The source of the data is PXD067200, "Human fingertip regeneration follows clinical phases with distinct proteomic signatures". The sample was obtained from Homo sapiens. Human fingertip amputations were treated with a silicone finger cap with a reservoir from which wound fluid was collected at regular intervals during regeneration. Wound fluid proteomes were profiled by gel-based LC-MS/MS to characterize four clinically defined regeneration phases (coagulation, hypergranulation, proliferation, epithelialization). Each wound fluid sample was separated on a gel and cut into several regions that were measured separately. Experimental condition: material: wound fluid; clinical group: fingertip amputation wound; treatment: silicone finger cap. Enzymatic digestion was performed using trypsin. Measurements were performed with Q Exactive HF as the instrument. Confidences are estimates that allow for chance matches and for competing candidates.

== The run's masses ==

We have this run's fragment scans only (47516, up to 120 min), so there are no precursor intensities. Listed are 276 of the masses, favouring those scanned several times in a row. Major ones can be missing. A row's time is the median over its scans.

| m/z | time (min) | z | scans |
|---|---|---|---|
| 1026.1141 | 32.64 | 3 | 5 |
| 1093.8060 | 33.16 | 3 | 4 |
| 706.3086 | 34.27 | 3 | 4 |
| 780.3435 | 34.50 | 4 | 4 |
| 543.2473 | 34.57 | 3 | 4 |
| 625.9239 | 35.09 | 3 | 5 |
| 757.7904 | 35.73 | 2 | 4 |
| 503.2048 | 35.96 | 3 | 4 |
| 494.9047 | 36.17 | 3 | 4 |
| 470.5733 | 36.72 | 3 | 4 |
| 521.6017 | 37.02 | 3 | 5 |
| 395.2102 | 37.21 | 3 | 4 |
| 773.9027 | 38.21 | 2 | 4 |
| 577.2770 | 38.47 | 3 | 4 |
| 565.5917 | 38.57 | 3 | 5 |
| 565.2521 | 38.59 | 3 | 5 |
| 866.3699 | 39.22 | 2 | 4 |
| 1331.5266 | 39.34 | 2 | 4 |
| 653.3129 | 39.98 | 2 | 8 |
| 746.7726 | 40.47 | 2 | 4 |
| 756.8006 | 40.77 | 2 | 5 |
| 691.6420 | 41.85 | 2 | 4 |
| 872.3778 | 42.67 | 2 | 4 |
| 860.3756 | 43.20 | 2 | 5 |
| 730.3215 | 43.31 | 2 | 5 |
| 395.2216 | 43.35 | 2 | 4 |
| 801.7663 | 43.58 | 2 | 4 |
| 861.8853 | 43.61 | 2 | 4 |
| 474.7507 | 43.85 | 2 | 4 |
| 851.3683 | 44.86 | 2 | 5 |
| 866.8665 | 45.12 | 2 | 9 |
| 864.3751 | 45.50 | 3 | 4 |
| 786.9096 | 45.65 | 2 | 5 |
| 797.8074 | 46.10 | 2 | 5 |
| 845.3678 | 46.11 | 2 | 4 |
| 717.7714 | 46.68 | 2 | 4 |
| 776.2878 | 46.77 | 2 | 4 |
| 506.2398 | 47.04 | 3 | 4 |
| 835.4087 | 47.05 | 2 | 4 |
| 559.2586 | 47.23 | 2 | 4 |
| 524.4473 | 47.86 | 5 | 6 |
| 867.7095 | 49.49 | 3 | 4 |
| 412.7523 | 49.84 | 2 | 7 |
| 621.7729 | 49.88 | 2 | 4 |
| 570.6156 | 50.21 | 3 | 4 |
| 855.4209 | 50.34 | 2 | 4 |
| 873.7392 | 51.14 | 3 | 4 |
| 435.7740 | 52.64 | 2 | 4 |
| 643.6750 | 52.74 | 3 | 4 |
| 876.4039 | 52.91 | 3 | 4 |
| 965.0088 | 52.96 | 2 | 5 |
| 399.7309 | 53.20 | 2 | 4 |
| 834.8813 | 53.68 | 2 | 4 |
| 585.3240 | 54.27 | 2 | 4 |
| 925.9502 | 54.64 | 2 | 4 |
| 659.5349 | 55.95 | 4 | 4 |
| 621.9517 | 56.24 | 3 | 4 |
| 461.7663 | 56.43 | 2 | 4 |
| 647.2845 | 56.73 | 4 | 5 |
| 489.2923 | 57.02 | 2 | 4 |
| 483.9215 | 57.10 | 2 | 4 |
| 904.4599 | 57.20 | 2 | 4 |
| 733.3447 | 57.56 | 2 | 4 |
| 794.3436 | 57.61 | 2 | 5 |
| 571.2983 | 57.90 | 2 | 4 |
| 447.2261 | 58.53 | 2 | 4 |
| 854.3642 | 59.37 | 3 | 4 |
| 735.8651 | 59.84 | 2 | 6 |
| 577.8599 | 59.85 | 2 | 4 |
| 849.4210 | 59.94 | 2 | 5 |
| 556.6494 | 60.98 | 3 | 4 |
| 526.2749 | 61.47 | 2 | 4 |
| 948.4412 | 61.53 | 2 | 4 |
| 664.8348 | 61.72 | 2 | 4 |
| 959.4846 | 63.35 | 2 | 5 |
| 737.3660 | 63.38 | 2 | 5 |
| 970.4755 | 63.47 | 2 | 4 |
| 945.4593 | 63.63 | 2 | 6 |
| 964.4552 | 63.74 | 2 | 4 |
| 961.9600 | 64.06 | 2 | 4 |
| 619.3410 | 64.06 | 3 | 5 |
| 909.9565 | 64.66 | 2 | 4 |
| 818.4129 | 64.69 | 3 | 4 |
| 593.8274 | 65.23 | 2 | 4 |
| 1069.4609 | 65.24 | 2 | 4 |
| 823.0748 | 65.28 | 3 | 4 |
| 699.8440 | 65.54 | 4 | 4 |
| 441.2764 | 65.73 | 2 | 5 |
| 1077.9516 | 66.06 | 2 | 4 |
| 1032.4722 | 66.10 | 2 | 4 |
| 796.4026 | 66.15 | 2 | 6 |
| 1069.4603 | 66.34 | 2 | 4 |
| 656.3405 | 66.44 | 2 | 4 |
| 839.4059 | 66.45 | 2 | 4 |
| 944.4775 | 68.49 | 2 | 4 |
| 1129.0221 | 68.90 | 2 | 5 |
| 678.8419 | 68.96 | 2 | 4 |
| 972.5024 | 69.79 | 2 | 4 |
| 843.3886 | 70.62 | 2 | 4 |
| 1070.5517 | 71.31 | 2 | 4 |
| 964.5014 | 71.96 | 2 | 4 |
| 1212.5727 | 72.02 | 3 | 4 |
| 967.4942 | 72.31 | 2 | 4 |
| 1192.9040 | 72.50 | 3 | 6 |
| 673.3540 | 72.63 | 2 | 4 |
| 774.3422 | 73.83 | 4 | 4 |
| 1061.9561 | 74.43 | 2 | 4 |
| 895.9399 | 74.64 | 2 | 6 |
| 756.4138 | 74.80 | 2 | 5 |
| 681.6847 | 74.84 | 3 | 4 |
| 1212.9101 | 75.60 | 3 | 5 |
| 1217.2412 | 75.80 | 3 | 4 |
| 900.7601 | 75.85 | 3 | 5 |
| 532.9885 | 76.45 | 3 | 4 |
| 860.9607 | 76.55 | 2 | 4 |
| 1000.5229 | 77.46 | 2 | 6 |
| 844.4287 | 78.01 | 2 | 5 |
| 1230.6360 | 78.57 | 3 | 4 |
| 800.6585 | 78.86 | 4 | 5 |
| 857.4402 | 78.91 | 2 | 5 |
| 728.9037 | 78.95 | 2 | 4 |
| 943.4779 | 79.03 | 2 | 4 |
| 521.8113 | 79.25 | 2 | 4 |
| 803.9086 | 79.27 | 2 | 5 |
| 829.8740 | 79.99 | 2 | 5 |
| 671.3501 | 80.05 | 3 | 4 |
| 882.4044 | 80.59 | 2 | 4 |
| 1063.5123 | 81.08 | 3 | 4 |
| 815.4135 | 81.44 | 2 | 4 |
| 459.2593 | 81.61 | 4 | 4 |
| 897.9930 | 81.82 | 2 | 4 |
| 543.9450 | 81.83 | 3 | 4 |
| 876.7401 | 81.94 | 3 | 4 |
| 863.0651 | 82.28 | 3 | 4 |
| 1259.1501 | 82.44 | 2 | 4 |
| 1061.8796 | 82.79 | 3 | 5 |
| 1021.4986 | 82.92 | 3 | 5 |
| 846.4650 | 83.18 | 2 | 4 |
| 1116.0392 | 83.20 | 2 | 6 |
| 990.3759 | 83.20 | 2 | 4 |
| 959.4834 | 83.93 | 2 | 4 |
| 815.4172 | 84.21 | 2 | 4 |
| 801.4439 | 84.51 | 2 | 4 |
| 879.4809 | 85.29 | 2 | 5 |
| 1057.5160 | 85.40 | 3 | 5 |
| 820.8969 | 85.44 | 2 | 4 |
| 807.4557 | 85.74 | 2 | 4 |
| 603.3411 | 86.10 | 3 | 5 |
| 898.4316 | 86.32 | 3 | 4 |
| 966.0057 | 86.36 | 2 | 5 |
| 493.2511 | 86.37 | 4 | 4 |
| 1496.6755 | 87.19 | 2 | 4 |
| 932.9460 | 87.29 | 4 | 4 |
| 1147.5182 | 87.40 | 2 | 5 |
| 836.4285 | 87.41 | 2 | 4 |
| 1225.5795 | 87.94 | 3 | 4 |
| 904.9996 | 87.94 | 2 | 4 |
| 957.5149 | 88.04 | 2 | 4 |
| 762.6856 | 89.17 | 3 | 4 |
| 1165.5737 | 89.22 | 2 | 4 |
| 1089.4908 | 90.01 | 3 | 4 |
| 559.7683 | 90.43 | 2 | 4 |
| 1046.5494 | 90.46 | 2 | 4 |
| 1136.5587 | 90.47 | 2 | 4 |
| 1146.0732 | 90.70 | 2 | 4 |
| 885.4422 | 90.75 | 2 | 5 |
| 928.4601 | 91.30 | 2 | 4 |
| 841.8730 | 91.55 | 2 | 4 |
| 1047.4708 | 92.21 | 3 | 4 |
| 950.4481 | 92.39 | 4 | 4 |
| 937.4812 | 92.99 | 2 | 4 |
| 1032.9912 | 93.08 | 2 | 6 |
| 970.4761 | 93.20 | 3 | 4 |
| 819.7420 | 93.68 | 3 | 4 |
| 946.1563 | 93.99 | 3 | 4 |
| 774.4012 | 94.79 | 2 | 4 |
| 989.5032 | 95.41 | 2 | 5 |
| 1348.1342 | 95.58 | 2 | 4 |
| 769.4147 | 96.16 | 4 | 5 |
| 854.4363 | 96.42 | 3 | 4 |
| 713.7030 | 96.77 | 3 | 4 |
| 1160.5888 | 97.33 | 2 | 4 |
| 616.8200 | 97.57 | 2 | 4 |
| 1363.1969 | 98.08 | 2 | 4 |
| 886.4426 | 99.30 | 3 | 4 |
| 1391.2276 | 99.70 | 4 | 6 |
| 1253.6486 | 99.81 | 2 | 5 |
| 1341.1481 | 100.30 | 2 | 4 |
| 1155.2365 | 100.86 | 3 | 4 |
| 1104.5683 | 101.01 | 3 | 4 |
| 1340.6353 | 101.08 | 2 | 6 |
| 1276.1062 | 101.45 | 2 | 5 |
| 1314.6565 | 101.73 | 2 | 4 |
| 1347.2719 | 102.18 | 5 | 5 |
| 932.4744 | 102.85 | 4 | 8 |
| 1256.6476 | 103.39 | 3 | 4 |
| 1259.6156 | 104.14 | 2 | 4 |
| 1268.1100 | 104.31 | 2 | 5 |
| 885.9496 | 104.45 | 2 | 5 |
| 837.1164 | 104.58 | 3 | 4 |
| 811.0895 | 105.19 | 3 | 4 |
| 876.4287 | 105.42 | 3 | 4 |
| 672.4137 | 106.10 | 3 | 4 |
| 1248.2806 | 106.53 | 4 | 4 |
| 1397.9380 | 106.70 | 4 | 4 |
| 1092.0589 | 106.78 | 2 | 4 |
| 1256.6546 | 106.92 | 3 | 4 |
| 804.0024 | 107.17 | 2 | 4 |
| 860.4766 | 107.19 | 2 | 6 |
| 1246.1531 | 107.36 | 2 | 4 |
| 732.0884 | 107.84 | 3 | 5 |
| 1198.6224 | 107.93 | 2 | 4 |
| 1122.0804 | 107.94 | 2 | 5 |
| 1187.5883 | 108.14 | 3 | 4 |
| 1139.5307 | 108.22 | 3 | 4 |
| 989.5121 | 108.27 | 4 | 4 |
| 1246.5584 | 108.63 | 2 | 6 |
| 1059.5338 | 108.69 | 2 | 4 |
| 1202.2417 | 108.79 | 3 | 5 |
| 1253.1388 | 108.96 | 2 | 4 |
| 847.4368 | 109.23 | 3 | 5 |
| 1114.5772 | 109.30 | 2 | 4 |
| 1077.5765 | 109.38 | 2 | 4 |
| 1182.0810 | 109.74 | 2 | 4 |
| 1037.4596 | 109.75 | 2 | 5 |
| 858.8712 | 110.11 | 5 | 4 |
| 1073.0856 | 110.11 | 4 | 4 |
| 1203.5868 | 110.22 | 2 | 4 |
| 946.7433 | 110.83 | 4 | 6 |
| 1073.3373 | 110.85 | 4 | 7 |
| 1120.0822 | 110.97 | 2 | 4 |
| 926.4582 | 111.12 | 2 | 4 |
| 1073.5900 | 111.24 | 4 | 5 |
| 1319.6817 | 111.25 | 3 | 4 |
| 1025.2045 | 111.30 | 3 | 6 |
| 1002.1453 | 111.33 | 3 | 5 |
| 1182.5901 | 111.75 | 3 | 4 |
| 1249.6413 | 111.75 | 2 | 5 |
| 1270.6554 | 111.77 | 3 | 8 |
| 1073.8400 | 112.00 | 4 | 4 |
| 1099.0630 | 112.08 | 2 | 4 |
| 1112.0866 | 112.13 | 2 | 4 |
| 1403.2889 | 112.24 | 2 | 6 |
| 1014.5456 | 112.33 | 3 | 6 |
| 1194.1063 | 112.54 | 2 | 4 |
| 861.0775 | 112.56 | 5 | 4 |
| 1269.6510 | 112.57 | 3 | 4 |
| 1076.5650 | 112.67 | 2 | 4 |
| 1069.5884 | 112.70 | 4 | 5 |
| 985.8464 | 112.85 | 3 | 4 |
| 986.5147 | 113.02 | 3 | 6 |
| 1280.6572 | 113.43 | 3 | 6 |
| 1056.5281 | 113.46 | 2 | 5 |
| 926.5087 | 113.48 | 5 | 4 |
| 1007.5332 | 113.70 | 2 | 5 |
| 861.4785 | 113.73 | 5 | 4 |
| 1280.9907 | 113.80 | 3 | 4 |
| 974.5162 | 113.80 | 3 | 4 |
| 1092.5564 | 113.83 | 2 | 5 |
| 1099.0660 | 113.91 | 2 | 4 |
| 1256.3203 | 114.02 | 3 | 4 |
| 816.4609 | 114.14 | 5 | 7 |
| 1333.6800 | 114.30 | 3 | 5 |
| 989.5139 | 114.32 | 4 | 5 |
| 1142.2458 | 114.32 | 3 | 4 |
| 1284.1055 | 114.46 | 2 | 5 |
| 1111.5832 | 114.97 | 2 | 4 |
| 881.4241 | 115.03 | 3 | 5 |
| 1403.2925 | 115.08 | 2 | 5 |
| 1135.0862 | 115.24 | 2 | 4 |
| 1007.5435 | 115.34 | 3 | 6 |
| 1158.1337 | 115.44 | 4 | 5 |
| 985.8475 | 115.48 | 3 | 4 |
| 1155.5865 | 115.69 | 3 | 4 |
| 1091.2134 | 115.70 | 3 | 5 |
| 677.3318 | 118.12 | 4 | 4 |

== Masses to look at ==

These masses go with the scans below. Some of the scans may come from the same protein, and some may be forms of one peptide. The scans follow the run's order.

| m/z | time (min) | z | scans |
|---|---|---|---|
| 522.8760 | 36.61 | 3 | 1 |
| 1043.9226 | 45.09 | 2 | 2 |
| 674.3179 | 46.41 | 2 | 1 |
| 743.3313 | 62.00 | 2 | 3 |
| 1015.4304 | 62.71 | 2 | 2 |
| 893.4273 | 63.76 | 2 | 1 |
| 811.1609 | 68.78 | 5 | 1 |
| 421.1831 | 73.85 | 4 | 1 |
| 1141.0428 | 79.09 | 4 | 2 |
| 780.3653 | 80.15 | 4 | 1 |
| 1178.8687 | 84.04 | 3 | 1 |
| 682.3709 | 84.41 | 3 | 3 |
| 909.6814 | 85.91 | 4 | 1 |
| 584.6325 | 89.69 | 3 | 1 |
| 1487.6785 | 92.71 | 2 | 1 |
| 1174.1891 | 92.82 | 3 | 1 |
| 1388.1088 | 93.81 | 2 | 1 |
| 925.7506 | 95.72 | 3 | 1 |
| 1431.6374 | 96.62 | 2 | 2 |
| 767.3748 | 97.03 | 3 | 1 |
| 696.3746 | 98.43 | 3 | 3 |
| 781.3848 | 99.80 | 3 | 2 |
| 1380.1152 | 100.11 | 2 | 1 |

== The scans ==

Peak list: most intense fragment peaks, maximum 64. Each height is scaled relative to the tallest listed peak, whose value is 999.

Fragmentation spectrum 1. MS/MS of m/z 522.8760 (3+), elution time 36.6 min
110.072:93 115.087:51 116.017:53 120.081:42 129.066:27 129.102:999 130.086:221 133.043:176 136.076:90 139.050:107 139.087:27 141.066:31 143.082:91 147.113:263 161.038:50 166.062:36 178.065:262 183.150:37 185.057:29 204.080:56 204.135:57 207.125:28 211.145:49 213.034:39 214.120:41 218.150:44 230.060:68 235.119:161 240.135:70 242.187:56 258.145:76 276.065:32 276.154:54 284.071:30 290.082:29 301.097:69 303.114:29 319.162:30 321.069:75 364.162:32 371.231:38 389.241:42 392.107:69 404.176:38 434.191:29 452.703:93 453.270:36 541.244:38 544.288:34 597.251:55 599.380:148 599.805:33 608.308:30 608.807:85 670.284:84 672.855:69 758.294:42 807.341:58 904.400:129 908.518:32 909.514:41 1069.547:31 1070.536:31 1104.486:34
Peptide: no reliable match

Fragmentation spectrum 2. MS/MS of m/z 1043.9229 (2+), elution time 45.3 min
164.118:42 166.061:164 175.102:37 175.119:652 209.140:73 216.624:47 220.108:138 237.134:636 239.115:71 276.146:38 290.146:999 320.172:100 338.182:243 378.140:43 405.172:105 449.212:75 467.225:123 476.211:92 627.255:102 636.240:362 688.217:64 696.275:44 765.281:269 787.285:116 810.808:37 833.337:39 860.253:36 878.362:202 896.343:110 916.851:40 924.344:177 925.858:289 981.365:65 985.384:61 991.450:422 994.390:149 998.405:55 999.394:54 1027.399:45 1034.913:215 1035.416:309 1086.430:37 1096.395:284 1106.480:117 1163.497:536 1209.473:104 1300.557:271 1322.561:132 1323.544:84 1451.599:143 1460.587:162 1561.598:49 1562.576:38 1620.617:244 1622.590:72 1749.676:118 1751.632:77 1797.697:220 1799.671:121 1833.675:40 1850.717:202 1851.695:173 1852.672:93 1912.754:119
Peptide: VHTEC[+57.0215]C[+57.0215]HGDLLEC[+57.0215]ADDR
Conf.: firm
Runners-up: -
Protein: Albumin (ALB, P02768)
Peak assignments: y1 = 175.12 | a2 = 209.14 | b2 = 237.13 | internal HT = 239.12 | y2 = 290.15 | b3-H2O = 320.17 | b3 = 338.18 | y3 = 405.17 | b4-H2O = 449.21 | b4 = 467.23 | y4 = 476.21 | b5 = 627.26 | y5 = 636.24 | y6 = 765.28 | b6 = 787.29 | y13²⁺ = 810.81 | y7 = 878.36 | a7 = 896.34 | y15-H2O²⁺ = 916.85 | b7 = 924.34 | y15²⁺ = 925.86 | b8 = 981.37 | y16-H2O²⁺ = 985.38 | y8 = 991.45 | y16²⁺ = 994.39 | prec-H2O²⁺ = 1034.91 | prec-NH3²⁺ = 1035.42 | b9 = 1096.40 | y9 = 1106.48 | y10 = 1163.50 | b10 = 1209.47 | y11 = 1300.56 | b11 = 1322.56 | b12 = 1451.60 | y12 = 1460.59 | y13 = 1620.62 | y14 = 1749.68 | b15 = 1797.70 | y15-NH3 = 1833.68 | y15 = 1850.72

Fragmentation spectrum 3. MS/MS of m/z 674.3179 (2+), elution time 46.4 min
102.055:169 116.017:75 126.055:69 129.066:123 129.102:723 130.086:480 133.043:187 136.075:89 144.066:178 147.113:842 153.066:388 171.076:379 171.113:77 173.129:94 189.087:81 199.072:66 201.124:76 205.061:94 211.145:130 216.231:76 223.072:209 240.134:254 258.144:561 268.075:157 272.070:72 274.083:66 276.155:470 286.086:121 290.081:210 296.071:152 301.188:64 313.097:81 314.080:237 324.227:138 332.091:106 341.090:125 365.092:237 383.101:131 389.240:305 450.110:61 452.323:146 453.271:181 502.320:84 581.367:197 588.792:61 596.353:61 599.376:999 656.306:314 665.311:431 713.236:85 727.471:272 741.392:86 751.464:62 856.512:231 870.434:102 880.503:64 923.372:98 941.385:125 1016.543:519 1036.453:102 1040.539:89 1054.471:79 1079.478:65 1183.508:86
Peptide: [+42.0106]-EC[+57.0215]C[+57.0215]EKPLLEK
Conf.: good
Runners-up: -
Protein: Albumin (ALB, P02768)
Peak assignments: immonium E = 102.06 | y1-H2O = 129.10 | y1-NH3 = 130.09 | immonium C(cam) = 133.04 | a1 = 144.07 | y1 = 147.11 | internal PL = 211.15 | y2-H2O = 258.14 | internal C[+57.0215]E-H2O = 272.07 | y2 = 276.16 | internal C[+57.0215]E = 290.08 | b2-H2O = 314.08 | internal PLL = 324.23 | b2 = 332.09 | y3 = 389.24 | internal C[+57.0215]C[+57.0215]E = 450.11 | internal KPLL = 452.32 | internal PLLE = 453.27 | y4 = 502.32 | y5-H2O = 581.37 | y9²⁺ = 588.79 | y5 = 599.38 | prec-H2O²⁺ = 665.31 | y6 = 727.47 | y7 = 856.51 | b7-H2O = 941.39 | y8 = 1016.54 | b8-H2O = 1054.47 | b9-H2O = 1183.51

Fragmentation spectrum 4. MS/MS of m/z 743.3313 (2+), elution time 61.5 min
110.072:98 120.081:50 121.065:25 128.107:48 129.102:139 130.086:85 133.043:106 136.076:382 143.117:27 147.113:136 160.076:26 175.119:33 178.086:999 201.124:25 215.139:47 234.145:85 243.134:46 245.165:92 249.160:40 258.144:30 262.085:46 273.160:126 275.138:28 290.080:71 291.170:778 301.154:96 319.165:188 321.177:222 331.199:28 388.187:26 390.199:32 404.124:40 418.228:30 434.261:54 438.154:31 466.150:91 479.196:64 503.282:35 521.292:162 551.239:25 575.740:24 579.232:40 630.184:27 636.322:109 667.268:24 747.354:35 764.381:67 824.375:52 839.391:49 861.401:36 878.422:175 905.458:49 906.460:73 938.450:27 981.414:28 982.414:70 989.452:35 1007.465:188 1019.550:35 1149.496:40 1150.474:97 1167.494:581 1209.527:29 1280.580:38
Peptide: [+42.0106]-YIC[+57.0215]ENQDSISSK
Conf.: fair
Runners-up: -
Protein: Albumin (ALB, P02768), if the peptide is right
Peak assignments: y1-H2O = 129.10 | y1-NH3 = 130.09 | immonium C(cam) = 133.04 | immonium Y = 136.08 | y1 = 147.11 | a1 = 178.09 | internal SI = 201.12 | y2 = 234.15 | internal C[+57.0215]E-CO = 262.09 | internal C[+57.0215]E = 290.08 | a2 = 291.17 | b2-H2O = 301.15 | b2 = 319.17 | y3 = 321.18 | internal C[+57.0215]EN = 404.12 | y4 = 434.26 | b3 = 479.20 | y5-H2O = 503.28 | y5 = 521.29 | y10-NH3²⁺ = 575.74 | y6 = 636.32 | y7-NH3 = 747.35 | y7 = 764.38 | y8-NH3 = 861.40 | y8 = 878.42 | y9-H2O = 989.45 | y9 = 1007.47 | y10-NH3 = 1150.47 | y10 = 1167.49 | y11 = 1280.58

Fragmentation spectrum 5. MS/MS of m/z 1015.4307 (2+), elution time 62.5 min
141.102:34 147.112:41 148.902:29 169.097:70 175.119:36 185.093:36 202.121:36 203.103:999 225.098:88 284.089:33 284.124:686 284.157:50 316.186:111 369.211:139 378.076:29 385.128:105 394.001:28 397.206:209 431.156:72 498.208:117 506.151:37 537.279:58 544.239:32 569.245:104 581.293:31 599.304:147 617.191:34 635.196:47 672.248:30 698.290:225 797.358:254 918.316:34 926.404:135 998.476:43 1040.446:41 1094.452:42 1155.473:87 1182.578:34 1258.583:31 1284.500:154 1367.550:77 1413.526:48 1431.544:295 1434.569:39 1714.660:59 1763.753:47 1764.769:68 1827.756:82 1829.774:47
Peptide: SHC[+57.0215]IAEVENDEM[+15.9949]PADLPS
Conf.: firm
Runners-up: -
Protein: Albumin (ALB, P02768)
Peak assignments: internal PA-CO = 141.10 | internal PA = 169.10 | y2-H2O = 185.09 | y2 = 203.10 | b2 = 225.10 | internal PAD = 284.12 | y3 = 316.19 | b3 = 385.13 | internal PADL = 397.21 | internal M[+15.9949]PAD = 431.16 | b4 = 498.21 | internal NDEM[+15.9949] = 506.15 | b5 = 569.25 | y6-H2O = 581.29 | y6 = 599.30 | b6 = 698.29 | b7 = 797.36 | b8 = 926.40 | b9 = 1040.45 | b10 = 1155.47 | b11 = 1284.50 | b12-CH4SO = 1367.55 | b12-H2O = 1413.53 | b12 = 1431.54 | b15 = 1714.66 | b16-CH4SO = 1763.75 | b16-CH4SO isotope = 1764.77 | b16 = 1827.76

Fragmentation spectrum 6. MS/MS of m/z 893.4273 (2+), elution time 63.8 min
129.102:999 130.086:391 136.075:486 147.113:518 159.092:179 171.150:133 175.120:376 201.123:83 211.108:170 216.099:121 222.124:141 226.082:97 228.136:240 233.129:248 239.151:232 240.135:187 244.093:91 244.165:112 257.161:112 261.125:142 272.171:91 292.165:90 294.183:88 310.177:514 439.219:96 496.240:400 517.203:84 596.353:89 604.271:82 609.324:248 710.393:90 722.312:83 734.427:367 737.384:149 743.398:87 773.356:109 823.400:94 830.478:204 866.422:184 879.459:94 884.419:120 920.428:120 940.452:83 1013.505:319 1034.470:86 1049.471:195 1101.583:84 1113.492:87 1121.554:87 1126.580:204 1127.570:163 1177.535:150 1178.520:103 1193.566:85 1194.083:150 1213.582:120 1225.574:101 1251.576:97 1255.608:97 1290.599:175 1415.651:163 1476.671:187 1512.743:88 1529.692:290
Peptide: KQNC[+57.0215]ELFEQLGEYK
Conf.: firm
Runners-up: -
Protein: Albumin (ALB, P02768)
Peak assignments: y1-H2O = 129.10 | y1-NH3 = 130.09 | immonium Y = 136.08 | y1 = 147.11 | b2-H2O = 239.15 | b2-NH3 = 240.14 | b2 = 257.16 | y2-H2O = 292.17 | y2 = 310.18 | y3 = 439.22 | y4 = 496.24 | y5 = 609.32 | y6 = 737.38 | b6 = 773.36 | y7 = 866.42 | prec-H2O²⁺ = 884.42 | b7 = 920.43 | y8 = 1013.51 | b8 = 1049.47 | y9 = 1126.58 | b9 = 1177.54 | y10 = 1255.61 | b10 = 1290.60 | y11 = 1415.65 | b12 = 1476.67 | y12 = 1529.69

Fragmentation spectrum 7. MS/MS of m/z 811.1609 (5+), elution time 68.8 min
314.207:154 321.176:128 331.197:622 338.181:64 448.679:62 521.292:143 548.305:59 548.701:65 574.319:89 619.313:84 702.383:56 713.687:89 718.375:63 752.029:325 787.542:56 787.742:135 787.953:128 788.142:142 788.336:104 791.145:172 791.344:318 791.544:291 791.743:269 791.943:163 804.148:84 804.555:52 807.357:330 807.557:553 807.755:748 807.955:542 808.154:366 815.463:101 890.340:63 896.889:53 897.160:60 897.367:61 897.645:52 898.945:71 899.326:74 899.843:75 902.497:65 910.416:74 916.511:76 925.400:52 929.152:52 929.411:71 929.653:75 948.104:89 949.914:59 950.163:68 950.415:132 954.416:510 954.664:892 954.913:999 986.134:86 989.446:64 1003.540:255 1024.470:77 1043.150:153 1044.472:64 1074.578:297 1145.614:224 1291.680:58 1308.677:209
Peptide: VHTEC[+57.0215]C[+57.0215]HGDLLEC[+57.0215]ADDRADLAK[+42.0470]YIC[+57.0215]ENQDSISSK
Conf.: speculative
Runners-up: -
Protein: Albumin (ALB, P02768), if the peptide is right
Peak assignments: y3 = 321.18 | b3 = 338.18 | y5 = 521.29 | b9²⁺ = 548.70 | y33⁵⁺ = 791.34 | y33⁵⁺ isotope = 791.54 | y33⁵⁺ 2nd isotope = 791.74 | y33⁵⁺ 3rd isotope = 791.94 | prec-H2O⁵⁺ = 807.56 | prec-NH3⁵⁺ = 807.76 | prec-NH3⁵⁺ isotope = 807.96 | prec-NH3⁵⁺ 2nd isotope = 808.15 | b15-H2O²⁺ = 890.34 | y25³⁺ = 986.13 | y9-H2O = 989.45 | y26³⁺ = 1024.47

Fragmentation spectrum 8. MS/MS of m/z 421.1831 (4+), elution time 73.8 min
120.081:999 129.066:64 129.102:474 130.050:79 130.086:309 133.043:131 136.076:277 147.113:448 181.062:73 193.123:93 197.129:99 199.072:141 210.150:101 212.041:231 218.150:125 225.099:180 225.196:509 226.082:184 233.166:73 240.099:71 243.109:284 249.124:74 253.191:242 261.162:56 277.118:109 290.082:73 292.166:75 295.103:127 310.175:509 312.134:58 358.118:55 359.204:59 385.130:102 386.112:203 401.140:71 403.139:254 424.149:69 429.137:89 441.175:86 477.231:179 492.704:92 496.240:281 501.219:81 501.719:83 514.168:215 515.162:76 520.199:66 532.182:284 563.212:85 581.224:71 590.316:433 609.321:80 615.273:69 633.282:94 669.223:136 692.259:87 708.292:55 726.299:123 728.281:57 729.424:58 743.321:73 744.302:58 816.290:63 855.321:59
Relative to scan 6, this peptide measures about 104.14 Da lighter. Recurring here: that scan's y1, y2, y4 and y5. Moved by the same mass: scan 6's b6 to 669.22 (b5 here), b7 to 816.29 (b6 here).
Peptide: QNC[+57.0215]ELFEQLGEYK with an aluminium ion in place of three protons (+23.958 Da); the site is not settled
Conf.: good
Runners-up: -
Protein: Albumin (ALB, P02768)
Peak assignments: immonium F = 120.08 | y1-H2O = 129.10 | y1-NH3 = 130.09 | immonium C(cam) = 133.04 | immonium Y = 136.08 | y1 = 147.11 | b2-H2O = 225.10 | b2-NH3 = 226.08 | b2 = 243.11 | internal FE-CO = 249.12 | internal FE = 277.12 | y2-H2O = 292.17 | y2 = 310.18 | b3-H2O = 385.13 | b3-NH3 = 386.11 | b3 = 403.14 | y4 = 496.24 | y5 = 609.32 | b5 = 669.22 | b6 = 816.29

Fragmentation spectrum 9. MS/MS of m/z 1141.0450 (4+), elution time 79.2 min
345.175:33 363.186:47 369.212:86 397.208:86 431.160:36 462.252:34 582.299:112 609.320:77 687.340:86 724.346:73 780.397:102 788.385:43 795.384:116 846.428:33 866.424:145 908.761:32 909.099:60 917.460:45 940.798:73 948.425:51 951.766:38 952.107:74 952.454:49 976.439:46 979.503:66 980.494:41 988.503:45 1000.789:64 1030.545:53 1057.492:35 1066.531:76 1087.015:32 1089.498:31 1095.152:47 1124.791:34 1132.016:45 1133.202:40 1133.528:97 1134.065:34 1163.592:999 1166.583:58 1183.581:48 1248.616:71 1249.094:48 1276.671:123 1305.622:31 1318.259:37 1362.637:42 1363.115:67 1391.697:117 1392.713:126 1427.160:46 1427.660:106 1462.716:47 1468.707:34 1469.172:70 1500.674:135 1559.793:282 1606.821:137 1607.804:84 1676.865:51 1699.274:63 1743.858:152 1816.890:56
Peptide: LKEC[+57.0215]C[+57.0215]EKPLLEK[+43.0058]SHC[+57.0215]IAEVENDEM[+15.9949]PADLPSLAADFVESK
Conf.: speculative
Runners-up: [+43.0058]-LKEC[+57.0215]C[+57.0215]EKPLLEKSHC[+57.0215]IAEVENDEM[+15.9949]PADLPSLAADFVESK, speculative
Protein: Albumin (ALB, P02768), if the peptide is right
Peak assignments for the first candidate: y3-H2O = 345.18 | y3 = 363.19 | internal PSLA = 369.21 | internal PADL = 397.21 | internal M[+15.9949]PAD = 431.16 | y4 = 462.25 | y11²⁺ = 582.30 | y5 = 609.32 | y13-H2O²⁺ = 687.34 | y6 = 724.35 | y15²⁺ = 780.40 | y7 = 795.38 | y8 = 866.42 | b7 = 948.43 | y9 = 979.50 | y10 = 1066.53 | b28³⁺ = 1133.53 | y11 = 1163.59 | b20²⁺ = 1249.09 | y12 = 1276.67 | b34³⁺ = 1318.26 | y13 = 1391.70 | y14 = 1462.72 | y15 = 1559.79

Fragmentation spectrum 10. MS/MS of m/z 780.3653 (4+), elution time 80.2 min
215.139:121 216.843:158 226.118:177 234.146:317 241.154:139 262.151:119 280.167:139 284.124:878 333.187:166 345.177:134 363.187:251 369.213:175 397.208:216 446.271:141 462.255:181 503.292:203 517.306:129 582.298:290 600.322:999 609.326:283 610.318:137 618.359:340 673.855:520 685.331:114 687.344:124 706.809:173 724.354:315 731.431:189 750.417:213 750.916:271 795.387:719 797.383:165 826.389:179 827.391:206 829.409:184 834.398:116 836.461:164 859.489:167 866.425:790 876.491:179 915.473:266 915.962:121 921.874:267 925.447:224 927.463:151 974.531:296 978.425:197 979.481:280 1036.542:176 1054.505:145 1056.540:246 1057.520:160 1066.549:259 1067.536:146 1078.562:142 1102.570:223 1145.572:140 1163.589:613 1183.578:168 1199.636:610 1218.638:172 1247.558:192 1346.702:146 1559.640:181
Peptide: KSHC[+57.0215]IAEVENDEM[+15.9949]PADLPSLAADFVESK
Conf.: firm
Runners-up: -
Protein: Albumin (ALB, P02768)
Peak assignments: y2 = 234.15 | internal PAD = 284.12 | y3-H2O = 345.18 | y3 = 363.19 | internal PSLA = 369.21 | internal PADL = 397.21 | y4 = 462.26 | y11²⁺ = 582.30 | y5 = 609.33 | y13-H2O²⁺ = 687.34 | b12²⁺ = 706.81 | y6 = 724.35 | y7 = 795.39 | b7 = 826.39 | y8 = 866.43 | b16²⁺ = 921.87 | b8 = 925.45 | b17²⁺ = 978.43 | b9 = 1054.51 | y10 = 1066.55 | y11-H2O = 1145.57 | y11 = 1163.59 | b13 = 1559.64

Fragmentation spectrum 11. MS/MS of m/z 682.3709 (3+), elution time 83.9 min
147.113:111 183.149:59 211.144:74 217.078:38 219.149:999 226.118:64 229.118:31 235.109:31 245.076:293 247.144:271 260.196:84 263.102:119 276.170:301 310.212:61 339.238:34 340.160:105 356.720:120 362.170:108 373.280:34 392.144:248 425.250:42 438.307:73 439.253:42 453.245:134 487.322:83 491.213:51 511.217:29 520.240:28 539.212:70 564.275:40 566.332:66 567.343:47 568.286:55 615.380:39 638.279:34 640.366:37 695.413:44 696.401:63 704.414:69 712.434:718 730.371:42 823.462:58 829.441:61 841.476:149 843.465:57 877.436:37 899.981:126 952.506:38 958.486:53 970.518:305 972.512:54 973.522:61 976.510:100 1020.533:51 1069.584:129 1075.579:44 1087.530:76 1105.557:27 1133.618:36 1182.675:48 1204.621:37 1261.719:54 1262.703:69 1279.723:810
Peptide: VFDEFKPLVEEPQNLIK
Conf.: firm
Runners-up: -
Protein: Albumin (ALB, P02768)
Peak assignments: y1 = 147.11 | internal PL-CO = 183.15 | internal PL = 211.14 | a2 = 219.15 | internal PQ = 226.12 | internal VE = 229.12 | internal FD-CO = 235.11 | internal DE = 245.08 | b2 = 247.14 | y2 = 260.20 | internal FD = 263.10 | internal FK = 276.17 | internal PLV = 310.21 | internal KPL = 339.24 | internal PQN = 340.16 | y6²⁺ = 356.72 | b3 = 362.17 | y3 = 373.28 | internal FDE = 392.14 | internal KPLV = 438.31 | internal PLVE = 439.25 | internal PQNL = 453.25 | y4 = 487.32 | b4 = 491.21 | internal DEFK = 520.24 | internal FDEF = 539.21 | internal PQNLI = 566.33 | y5 = 615.38 | b5 = 638.28 | y11²⁺ = 640.37 | y6-NH3 = 695.41 | y12²⁺ = 704.41 | y6 = 712.43 | y7-H2O = 823.46 | y7 = 841.48 | y15²⁺ = 899.98 | y8-H2O = 952.51 | y8 = 970.52 | y16²⁺ = 973.52 | b8 = 976.51 | y9 = 1069.58 | b9 = 1075.58 | y10 = 1182.68 | b10 = 1204.62 | y11-H2O = 1261.72 | y11-NH3 = 1262.70 | y11 = 1279.72

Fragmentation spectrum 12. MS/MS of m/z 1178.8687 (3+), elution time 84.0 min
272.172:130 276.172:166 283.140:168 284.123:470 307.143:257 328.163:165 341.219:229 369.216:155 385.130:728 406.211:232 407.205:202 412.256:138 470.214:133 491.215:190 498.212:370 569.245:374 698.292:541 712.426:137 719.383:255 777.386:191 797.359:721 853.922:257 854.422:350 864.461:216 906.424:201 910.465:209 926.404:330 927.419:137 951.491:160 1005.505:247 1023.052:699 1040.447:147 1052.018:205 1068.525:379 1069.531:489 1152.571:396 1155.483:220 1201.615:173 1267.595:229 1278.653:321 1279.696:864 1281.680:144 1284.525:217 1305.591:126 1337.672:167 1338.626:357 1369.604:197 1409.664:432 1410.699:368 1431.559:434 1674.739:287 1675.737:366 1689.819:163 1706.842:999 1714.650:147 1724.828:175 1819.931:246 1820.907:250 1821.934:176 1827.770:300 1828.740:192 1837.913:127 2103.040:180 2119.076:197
Peptide: unidentified

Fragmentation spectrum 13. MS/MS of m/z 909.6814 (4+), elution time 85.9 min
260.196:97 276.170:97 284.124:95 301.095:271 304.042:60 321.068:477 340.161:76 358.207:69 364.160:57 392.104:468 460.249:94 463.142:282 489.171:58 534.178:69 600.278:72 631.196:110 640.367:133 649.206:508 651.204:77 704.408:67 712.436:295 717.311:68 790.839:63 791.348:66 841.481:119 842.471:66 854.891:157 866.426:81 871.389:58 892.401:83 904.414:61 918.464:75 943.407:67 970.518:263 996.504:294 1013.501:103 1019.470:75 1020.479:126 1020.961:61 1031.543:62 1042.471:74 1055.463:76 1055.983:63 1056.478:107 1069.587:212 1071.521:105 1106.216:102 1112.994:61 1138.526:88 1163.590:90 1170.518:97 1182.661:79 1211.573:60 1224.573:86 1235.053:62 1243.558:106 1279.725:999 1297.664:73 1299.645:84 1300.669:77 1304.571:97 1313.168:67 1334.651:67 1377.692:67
Peptide: C[+57.0215]C[+57.0215]AAADPH[+57.0215]EC[+57.0215]YAKVFDEFKPLVEEPQNLIK
Conf.: speculative
Runners-up: C[+57.0215]C[+57.0215]AAADPHEC[+57.0215]YAK[+57.0215]VFDEFKPLVEEPQNLIK, speculative
Protein: Albumin (ALB, P02768), if the peptide is right
Peak assignments for the first candidate: y2 = 260.20 | internal FK = 276.17 | internal ADP = 284.12 | b2 = 321.07 | internal PQN = 340.16 | b3 = 392.10 | b4 = 463.14 | b5 = 534.18 | b6-H2O = 631.20 | y11²⁺ = 640.37 | b6 = 649.21 | y12²⁺ = 704.41 | y6 = 712.44 | y7 = 841.48 | y14²⁺ = 842.47 | y8 = 970.52 | y24³⁺ = 996.50 | y9 = 1069.59 | y10 = 1182.66 | y11 = 1279.73

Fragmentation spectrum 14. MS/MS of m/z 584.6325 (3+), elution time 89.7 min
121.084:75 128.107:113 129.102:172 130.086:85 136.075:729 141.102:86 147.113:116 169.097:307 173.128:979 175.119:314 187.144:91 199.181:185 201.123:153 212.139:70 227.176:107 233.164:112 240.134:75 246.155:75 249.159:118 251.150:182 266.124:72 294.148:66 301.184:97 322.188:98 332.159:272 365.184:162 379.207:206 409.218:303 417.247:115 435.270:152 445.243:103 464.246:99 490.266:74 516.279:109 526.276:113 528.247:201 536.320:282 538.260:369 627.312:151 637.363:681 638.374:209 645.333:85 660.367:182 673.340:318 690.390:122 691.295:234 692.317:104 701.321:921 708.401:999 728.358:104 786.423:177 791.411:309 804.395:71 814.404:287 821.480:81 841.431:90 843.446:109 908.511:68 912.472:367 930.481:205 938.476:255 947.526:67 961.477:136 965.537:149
Peptide: KDVFLGMFLYEYAR
Conf.: firm
Runners-up: -
Protein: Albumin (ALB, P02768)
Peak assignments: immonium Y = 136.08 | y1 = 175.12 | y2 = 246.16 | y3 = 409.22 | internal VFLG = 417.25 | b4 = 490.27 | b9²⁺ = 526.28 | y4 = 538.26 | b6 = 660.37 | y5 = 701.32 | b7 = 791.41 | y6 = 814.40 | b8 = 938.48 | y7 = 961.48

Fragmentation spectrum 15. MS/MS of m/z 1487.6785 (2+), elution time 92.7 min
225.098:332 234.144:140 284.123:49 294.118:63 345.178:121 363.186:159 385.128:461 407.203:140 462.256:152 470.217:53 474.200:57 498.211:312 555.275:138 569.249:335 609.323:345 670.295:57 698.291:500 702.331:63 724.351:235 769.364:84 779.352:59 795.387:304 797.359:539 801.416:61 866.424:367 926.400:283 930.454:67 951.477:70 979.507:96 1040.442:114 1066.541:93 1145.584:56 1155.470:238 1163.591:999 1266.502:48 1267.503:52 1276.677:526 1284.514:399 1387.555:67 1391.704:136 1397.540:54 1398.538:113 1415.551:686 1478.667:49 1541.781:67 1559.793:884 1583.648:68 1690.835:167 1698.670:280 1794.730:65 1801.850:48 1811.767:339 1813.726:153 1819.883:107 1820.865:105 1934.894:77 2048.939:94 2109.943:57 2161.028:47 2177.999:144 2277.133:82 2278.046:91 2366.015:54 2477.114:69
Against scan 10, the neutral mass is about 144.09 Da lighter. Shared peaks include that scan's y3, y4, y5, y6, y7, y8, y10 and y11. Moved by the same mass: that scan's b13 to 1415.55 (b12 here).
Peptide: SHC[+57.0215]IAEVENDEMPADLPSLAADFVESK
Conf.: firm
Runners-up: -
Protein: Albumin (ALB, P02768)
Peak assignments: b2 = 225.10 | y2 = 234.14 | internal PAD = 284.12 | y3-H2O = 345.18 | y3 = 363.19 | b3 = 385.13 | y4 = 462.26 | a4 = 470.22 | internal C[+57.0215]IAE = 474.20 | b4 = 498.21 | internal PSLAAD = 555.28 | b5 = 569.25 | y5 = 609.32 | a6 = 670.30 | b6 = 698.29 | y6 = 724.35 | a7 = 769.36 | b7-H2O = 779.35 | y7 = 795.39 | b7 = 797.36 | y8 = 866.42 | b8 = 926.40 | y9 = 979.51 | b9 = 1040.44 | y10 = 1066.54 | y11-H2O = 1145.58 | b10 = 1155.47 | y11 = 1163.59 | b11-H2O = 1266.50 | b11-H2O isotope = 1267.50 | y12 = 1276.68 | b11 = 1284.51 | a12 = 1387.56 | y13 = 1391.70 | b12-H2O = 1397.54 | b12-NH3 = 1398.54 | b12 = 1415.55 | prec-H2O²⁺ = 1478.67 | y15-H2O = 1541.78 | y15 = 1559.79 | b14 = 1583.65 | y16 = 1690.84 | b15 = 1698.67 | b16-NH3 = 1794.73 | y17-H2O = 1801.85 | b16 = 1811.77 | y17 = 1819.88 | y18 = 1934.89 | y19 = 2048.94 | y20 = 2178.00 | b22 = 2366.02 | y23 = 2477.11

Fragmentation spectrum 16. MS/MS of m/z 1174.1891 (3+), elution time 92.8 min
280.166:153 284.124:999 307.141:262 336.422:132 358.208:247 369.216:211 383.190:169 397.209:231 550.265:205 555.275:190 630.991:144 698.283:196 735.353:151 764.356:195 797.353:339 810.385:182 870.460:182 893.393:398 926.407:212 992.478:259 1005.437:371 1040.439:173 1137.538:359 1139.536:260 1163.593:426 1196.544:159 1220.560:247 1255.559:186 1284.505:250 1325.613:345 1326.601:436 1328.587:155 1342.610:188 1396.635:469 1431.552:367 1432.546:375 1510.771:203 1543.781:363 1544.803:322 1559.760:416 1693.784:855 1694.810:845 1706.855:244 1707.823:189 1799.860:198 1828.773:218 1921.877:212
Peptide: SHC[+57.0215]IAEVENDEM[+15.9949]PADLPSLAADFVESK[+27.9949]DVC[+57.0215]K
Conf.: speculative
Runners-up: -
Protein: Albumin (ALB, P02768), if the peptide is right
Peak assignments: internal PAD = 284.12 | y2 = 307.14 | internal PSLAAD = 555.28 | b6 = 698.28 | y6 = 764.36 | b7 = 797.35 | y7 = 893.39 | b8 = 926.41 | y8 = 992.48 | b9 = 1040.44 | y9 = 1139.54 | b11 = 1284.51 | y11 = 1325.61 | y12 = 1396.64 | b12 = 1431.55 | b12 isotope = 1432.55 | y15 = 1693.78 | y17 = 1921.88

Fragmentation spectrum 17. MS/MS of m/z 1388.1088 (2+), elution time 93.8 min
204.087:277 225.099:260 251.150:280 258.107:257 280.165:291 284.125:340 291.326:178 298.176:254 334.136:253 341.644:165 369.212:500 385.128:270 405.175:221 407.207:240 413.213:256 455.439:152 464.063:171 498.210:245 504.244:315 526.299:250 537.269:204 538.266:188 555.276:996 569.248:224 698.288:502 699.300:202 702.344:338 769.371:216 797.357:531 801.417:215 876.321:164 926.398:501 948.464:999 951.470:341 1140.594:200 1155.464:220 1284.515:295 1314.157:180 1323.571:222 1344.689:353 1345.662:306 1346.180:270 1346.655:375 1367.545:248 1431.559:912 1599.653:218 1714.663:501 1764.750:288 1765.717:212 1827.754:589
Against scan 5, the neutral mass is about 745.36 Da heavier. Shared peaks include that scan's b6, b7, b8, b10, b11, b12, b15 and b16. Shifted by that mass: scan 5's y2 to 948.46 (y9 here), y6 to 1344.69 (y13 here).
Peptide: SHC[+57.0215]IAEVENDEM[+15.9949]PADLPSLAADFVE
Conf.: firm
Runners-up: -
Protein: Albumin (ALB, P02768)
Peak assignments: b2 = 225.10 | internal AAD = 258.11 | internal LPS-H2O = 280.17 | internal PAD = 284.13 | internal LPS = 298.18 | internal ADF = 334.14 | internal PSLA = 369.21 | b3 = 385.13 | internal AADF = 405.18 | b4 = 498.21 | internal PSLAAD = 555.28 | b5 = 569.25 | b6 = 698.29 | b7 = 797.36 | b8 = 926.40 | y9 = 948.46 | b10 = 1155.46 | b11 = 1284.52 | y13 = 1344.69 | b12-CH4SO = 1367.55 | b12 = 1431.56 | b14 = 1599.65 | b15 = 1714.66 | b16 = 1827.75

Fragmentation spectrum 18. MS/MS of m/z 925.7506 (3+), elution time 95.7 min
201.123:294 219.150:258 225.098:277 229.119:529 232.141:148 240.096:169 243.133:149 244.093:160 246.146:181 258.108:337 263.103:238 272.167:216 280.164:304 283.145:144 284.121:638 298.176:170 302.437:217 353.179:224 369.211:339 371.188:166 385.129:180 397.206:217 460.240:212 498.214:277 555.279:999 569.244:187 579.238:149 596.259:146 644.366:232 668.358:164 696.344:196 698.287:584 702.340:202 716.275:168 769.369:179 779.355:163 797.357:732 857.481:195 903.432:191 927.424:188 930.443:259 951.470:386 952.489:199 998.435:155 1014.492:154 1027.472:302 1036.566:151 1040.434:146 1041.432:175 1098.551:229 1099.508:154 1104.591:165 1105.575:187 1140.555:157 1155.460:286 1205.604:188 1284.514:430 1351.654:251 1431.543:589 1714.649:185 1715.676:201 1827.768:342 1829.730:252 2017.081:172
Same neutral mass as scan 17, at another charge, but 2 min later. Shared peaks include scan 17's b5, b6, b7, b10, b11, b12, b15 and b16.
Peptide: SHC[+57.0215]IAEVENDEM[+15.9949]PADLPSLAADFVE
Conf.: good
Runners-up: -
Protein: Albumin (ALB, P02768)
Peak assignments: b2 = 225.10 | y2-H2O = 229.12 | internal AAD = 258.11 | internal LPS-H2O = 280.16 | internal PAD = 284.12 | internal LPS = 298.18 | internal PSLA = 369.21 | internal LAAD = 371.19 | b3 = 385.13 | internal PADL = 397.21 | b4 = 498.21 | b5 = 569.24 | b6 = 698.29 | b12²⁺ = 716.28 | b7-H2O = 779.36 | b7 = 797.36 | y9-H2O = 930.44 | b9 = 1040.43 | b9 isotope = 1041.43 | b10 = 1155.46 | b11 = 1284.51 | b12 = 1431.54 | b15 = 1714.65 | b16 = 1827.77

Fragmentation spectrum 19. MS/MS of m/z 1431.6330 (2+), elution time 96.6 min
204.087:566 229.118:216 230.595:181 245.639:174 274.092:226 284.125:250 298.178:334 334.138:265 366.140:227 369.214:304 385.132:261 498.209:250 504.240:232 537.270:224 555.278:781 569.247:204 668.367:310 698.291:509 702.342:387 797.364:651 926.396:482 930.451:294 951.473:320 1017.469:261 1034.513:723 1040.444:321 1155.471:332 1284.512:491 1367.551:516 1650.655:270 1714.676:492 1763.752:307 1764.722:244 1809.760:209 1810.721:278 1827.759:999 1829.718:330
Compared with scan 18, the neutral mass is about 87.02 Da heavier. Recurring here: scan 18's b5, b6, b7, b9, b10, b11, b15 and b16.
Peptide: SHC[+57.0215]IAEVENDEM[+15.9949]PADLPSLAADFVES
Conf.: good
Runners-up: -
Protein: Albumin (ALB, P02768)
Peak assignments: internal EV = 229.12 | internal PAD = 284.13 | internal LPS = 298.18 | internal ADF = 334.14 | internal PSLA = 369.21 | b3 = 385.13 | b4 = 498.21 | internal PSLAAD = 555.28 | b5 = 569.25 | b6 = 698.29 | b7 = 797.36 | b8 = 926.40 | y10-H2O = 1017.47 | b9 = 1040.44 | b10 = 1155.47 | b11 = 1284.51 | b12-CH4SO = 1367.55 | b15 = 1714.68 | b16-CH4SO = 1763.75 | b16-H2O = 1809.76 | b16-NH3 = 1810.72 | b16 = 1827.76

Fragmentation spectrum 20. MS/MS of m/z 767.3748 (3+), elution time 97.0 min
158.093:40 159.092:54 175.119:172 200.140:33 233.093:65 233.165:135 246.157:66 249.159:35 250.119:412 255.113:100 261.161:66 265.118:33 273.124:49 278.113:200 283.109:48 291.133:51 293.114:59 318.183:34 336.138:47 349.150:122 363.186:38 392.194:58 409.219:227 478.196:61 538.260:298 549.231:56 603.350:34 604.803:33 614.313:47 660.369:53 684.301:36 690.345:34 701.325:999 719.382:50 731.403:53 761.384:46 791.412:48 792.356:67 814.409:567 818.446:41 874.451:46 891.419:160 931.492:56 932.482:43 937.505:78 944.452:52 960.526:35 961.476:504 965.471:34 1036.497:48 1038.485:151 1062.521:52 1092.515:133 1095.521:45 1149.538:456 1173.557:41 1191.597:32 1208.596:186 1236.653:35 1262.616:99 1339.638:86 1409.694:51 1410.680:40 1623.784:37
Relative to scan 14, the neutral mass is about 548.23 Da heavier. Shared peaks include scan 14's y1, y2, y3, y4, y5, y6 and y7. Moved by the same mass: scan 14's b4 to 1038.49 (b9 here), b6 to 1208.60 (b11 here), b7 to 1339.64 (b12 here).
Peptide: NYAEAKDVFLGMFLYEYAR
Conf.: firm
Runners-up: -
Protein: Albumin (ALB, P02768)
Peak assignments: y1-NH3 = 158.09 | y1 = 175.12 | internal AK = 200.14 | internal FL-CO = 233.17 | y2 = 246.16 | a2 = 250.12 | internal FL = 261.16 | internal YE-CO = 265.12 | b2 = 278.11 | internal YE = 293.11 | internal FLG = 318.18 | internal GMF = 336.14 | b3 = 349.15 | y3-NH3 = 392.19 | y3 = 409.22 | b4 = 478.20 | y4 = 538.26 | b5 = 549.23 | b11²⁺ = 604.80 | y5-NH3 = 684.30 | y5 = 701.33 | b7 = 792.36 | y6 = 814.41 | b8 = 891.42 | y7-NH3 = 944.45 | y7 = 961.48 | b9 = 1038.49 | y8 = 1092.52 | y9 = 1149.54 | b11 = 1208.60 | y10 = 1262.62 | b12 = 1339.64 | y11 = 1409.69 | y13 = 1623.78

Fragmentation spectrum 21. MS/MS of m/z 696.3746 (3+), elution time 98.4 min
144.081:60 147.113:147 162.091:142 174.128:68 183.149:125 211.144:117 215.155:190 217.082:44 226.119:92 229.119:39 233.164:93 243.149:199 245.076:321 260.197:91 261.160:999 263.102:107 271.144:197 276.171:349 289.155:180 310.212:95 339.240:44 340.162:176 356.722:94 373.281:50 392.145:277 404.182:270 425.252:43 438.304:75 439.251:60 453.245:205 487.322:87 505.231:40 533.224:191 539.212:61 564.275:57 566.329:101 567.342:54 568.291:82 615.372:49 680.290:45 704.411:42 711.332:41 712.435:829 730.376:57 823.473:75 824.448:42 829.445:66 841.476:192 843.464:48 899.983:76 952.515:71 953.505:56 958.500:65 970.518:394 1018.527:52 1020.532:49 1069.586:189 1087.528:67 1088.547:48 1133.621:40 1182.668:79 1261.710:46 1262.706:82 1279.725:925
Relative to scan 11, this peptide measures about 42.01 Da heavier. Shared peaks include that scan's y6²⁺, y7, y8, y9, y10, y11, y12²⁺ and y15²⁺. Moved by the same mass: scan 11's b2 to 289.16, b3 to 404.18, b4 to 533.22, b5 to 680.29, b8 to 1018.53.
Peptide: [+42.0106]-VFDEFKPLVEEPQNLIK
Conf.: good
Runners-up: -
Protein: Albumin (ALB, P02768)
Peak assignments: y1 = 147.11 | internal PL-CO = 183.15 | internal PL = 211.14 | internal DE-CO = 217.08 | internal PQ = 226.12 | internal VE = 229.12 | internal DE = 245.08 | y2 = 260.20 | a2 = 261.16 | internal FD = 263.10 | b2-H2O = 271.14 | internal FK = 276.17 | b2 = 289.16 | internal PLV = 310.21 | internal KPL = 339.24 | internal PQN = 340.16 | y6²⁺ = 356.72 | y3 = 373.28 | internal FDE = 392.15 | b3 = 404.18 | internal KPLV = 438.30 | internal PLVE = 439.25 | internal PQNL = 453.25 | y4 = 487.32 | a4 = 505.23 | b4 = 533.22 | internal FDEF = 539.21 | internal PQNLI = 566.33 | b5 = 680.29 | y12²⁺ = 704.41 | y6 = 712.44 | y7-H2O = 823.47 | y7-NH3 = 824.45 | y7 = 841.48 | y15²⁺ = 899.98 | y8-H2O = 952.52 | y8 = 970.52 | b8 = 1018.53 | y9 = 1069.59 | y10 = 1182.67 | y11-H2O = 1261.71 | y11-NH3 = 1262.71 | y11 = 1279.73

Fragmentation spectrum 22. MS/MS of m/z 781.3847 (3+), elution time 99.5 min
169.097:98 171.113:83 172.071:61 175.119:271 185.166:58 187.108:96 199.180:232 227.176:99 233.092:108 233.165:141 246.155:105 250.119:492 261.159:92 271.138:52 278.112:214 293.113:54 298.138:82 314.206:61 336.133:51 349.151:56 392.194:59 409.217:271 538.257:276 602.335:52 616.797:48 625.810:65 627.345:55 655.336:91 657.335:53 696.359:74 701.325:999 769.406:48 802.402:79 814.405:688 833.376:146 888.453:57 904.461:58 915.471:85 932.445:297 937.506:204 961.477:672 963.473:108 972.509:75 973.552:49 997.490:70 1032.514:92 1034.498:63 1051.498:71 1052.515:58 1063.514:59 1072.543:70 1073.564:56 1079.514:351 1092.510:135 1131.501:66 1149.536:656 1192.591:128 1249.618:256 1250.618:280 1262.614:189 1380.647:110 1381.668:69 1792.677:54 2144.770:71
Relative to scan 20, the neutral mass is about 42.03 Da heavier. Shared peaks include scan 20's y3, y4, y5, y6, y7, y8, y9 and y10. Moved by the same mass, divided by the ion's charge: that scan's b11 to 1250.62, b11²⁺ to 625.81, b12 to 1381.67.
Peptide: NYAEAK[+42.0470]DVFLGMFLYEYAR
Conf.: fair
Runners-up: -
Protein: Albumin (ALB, P02768), if the peptide is right
Peak assignments: internal LG = 171.11 | y1 = 175.12 | internal FL-CO = 233.17 | y2 = 246.16 | a2 = 250.12 | internal FL = 261.16 | b2 = 278.11 | internal YE = 293.11 | internal GMF = 336.13 | b3 = 349.15 | y3-NH3 = 392.19 | y3 = 409.22 | y4 = 538.26 | b11²⁺ = 625.81 | y5 = 701.33 | y6 = 814.41 | y14-H2O²⁺ = 888.45 | b8-H2O = 915.47 | y7 = 961.48 | y16²⁺ = 997.49 | b9-NH3 = 1063.51 | y8 = 1092.51 | y9-H2O = 1131.50 | y9 = 1149.54 | b11 = 1250.62 | y10 = 1262.61 | b12 = 1381.67

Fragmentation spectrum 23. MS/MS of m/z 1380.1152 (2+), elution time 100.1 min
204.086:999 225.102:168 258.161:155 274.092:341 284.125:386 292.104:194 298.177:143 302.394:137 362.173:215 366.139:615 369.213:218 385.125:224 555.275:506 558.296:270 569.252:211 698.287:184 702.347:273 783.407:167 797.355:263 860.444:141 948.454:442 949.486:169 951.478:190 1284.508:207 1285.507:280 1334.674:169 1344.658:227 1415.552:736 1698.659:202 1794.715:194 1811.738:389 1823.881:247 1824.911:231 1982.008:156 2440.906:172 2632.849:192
Relative to scan 17, this peptide measures about 15.99 Da lighter. The peaks in common include scan 17's b3, b5, b6, b7, b11 and y9. Moved by the same mass: that scan's b12 to 1415.55, b15 to 1698.66, b16 to 1811.74.
Peptide: SHC[+57.0215]IAEVENDEMPADLPSLAADFVE
Conf.: good
Runners-up: -
Protein: Albumin (ALB, P02768)
Peak assignments: internal PSLA = 369.21 | b3 = 385.13 | internal PSLAAD = 555.28 | b5 = 569.25 | b6 = 698.29 | b7 = 797.36 | y9 = 948.45 | b11 = 1284.51 | b11 isotope = 1285.51 | y13 = 1344.66 | b12 = 1415.55 | b15 = 1698.66 | b16-NH3 = 1794.72 | b16 = 1811.74

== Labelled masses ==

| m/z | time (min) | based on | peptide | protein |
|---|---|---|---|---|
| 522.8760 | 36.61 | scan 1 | not assigned | - |
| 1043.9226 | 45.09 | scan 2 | VHTEC[+57.0215]C[+57.0215]HGDLLEC[+57.0215]ADDR | ALB |
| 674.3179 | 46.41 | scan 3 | [+42.0106]-EC[+57.0215]C[+57.0215]EKPLLEK | ALB |
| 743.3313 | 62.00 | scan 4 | [+42.0106]-YIC[+57.0215]ENQDSISSK (uncertain) | ALB, if the peptide is right |
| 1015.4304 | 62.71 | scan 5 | SHC[+57.0215]IAEVENDEM[+15.9949]PADLPS | ALB |
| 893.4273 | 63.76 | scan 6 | KQNC[+57.0215]ELFEQLGEYK | ALB |
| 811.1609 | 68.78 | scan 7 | VHTEC[+57.0215]C[+57.0215]HGDLLEC[+57.0215]ADDRADLAK[+42.0470]YIC[+57.0215]ENQDSISSK (only a guess) | ALB, if the peptide is right |
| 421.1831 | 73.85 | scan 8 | QNC[+57.0215]ELFEQLGEYK with an aluminium ion in place of three protons (+23.958 Da) (unlocalised) | ALB |
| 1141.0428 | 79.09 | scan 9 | LKEC[+57.0215]C[+57.0215]EKPLLEK[+43.0058]SHC[+57.0215]IAEVENDEM[+15.9949]PADLPSLAADFVESK (only a guess) | ALB, if the peptide is right |
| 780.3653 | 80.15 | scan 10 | KSHC[+57.0215]IAEVENDEM[+15.9949]PADLPSLAADFVESK | ALB |
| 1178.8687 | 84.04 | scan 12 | not assigned | - |
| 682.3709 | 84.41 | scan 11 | VFDEFKPLVEEPQNLIK | ALB |
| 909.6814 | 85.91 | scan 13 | C[+57.0215]C[+57.0215]AAADPH[+57.0215]EC[+57.0215]YAKVFDEFKPLVEEPQNLIK (only a guess) | ALB, if the peptide is right |
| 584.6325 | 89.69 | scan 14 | KDVFLGMFLYEYAR | ALB |
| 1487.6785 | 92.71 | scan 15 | SHC[+57.0215]IAEVENDEMPADLPSLAADFVESK | ALB |
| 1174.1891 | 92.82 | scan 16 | SHC[+57.0215]IAEVENDEM[+15.9949]PADLPSLAADFVESK[+27.9949]DVC[+57.0215]K (only a guess) | ALB, if the peptide is right |
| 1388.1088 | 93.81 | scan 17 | SHC[+57.0215]IAEVENDEM[+15.9949]PADLPSLAADFVE | ALB |
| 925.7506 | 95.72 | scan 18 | SHC[+57.0215]IAEVENDEM[+15.9949]PADLPSLAADFVE | ALB |
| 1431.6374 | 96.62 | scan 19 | SHC[+57.0215]IAEVENDEM[+15.9949]PADLPSLAADFVES | ALB |
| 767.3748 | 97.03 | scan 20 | NYAEAKDVFLGMFLYEYAR | ALB |
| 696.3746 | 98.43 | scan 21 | [+42.0106]-VFDEFKPLVEEPQNLIK | ALB |
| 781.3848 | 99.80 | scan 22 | NYAEAK[+42.0470]DVFLGMFLYEYAR (uncertain) | ALB, if the peptide is right |
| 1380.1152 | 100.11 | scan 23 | SHC[+57.0215]IAEVENDEMPADLPSLAADFVE | ALB |

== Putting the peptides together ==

- Scans 2, 3, 5, 6, 8, 10, 11, 14, 15, 17, 18, 19, 20, 21 and 23: 12 peptides of Albumin (ALB, P02768). These scans cover residues 265-281, 301-337, 342-360 and 397-426 of its 609 residues. Scans 4, 7, 9, 13, 16 and 22 may belong here too.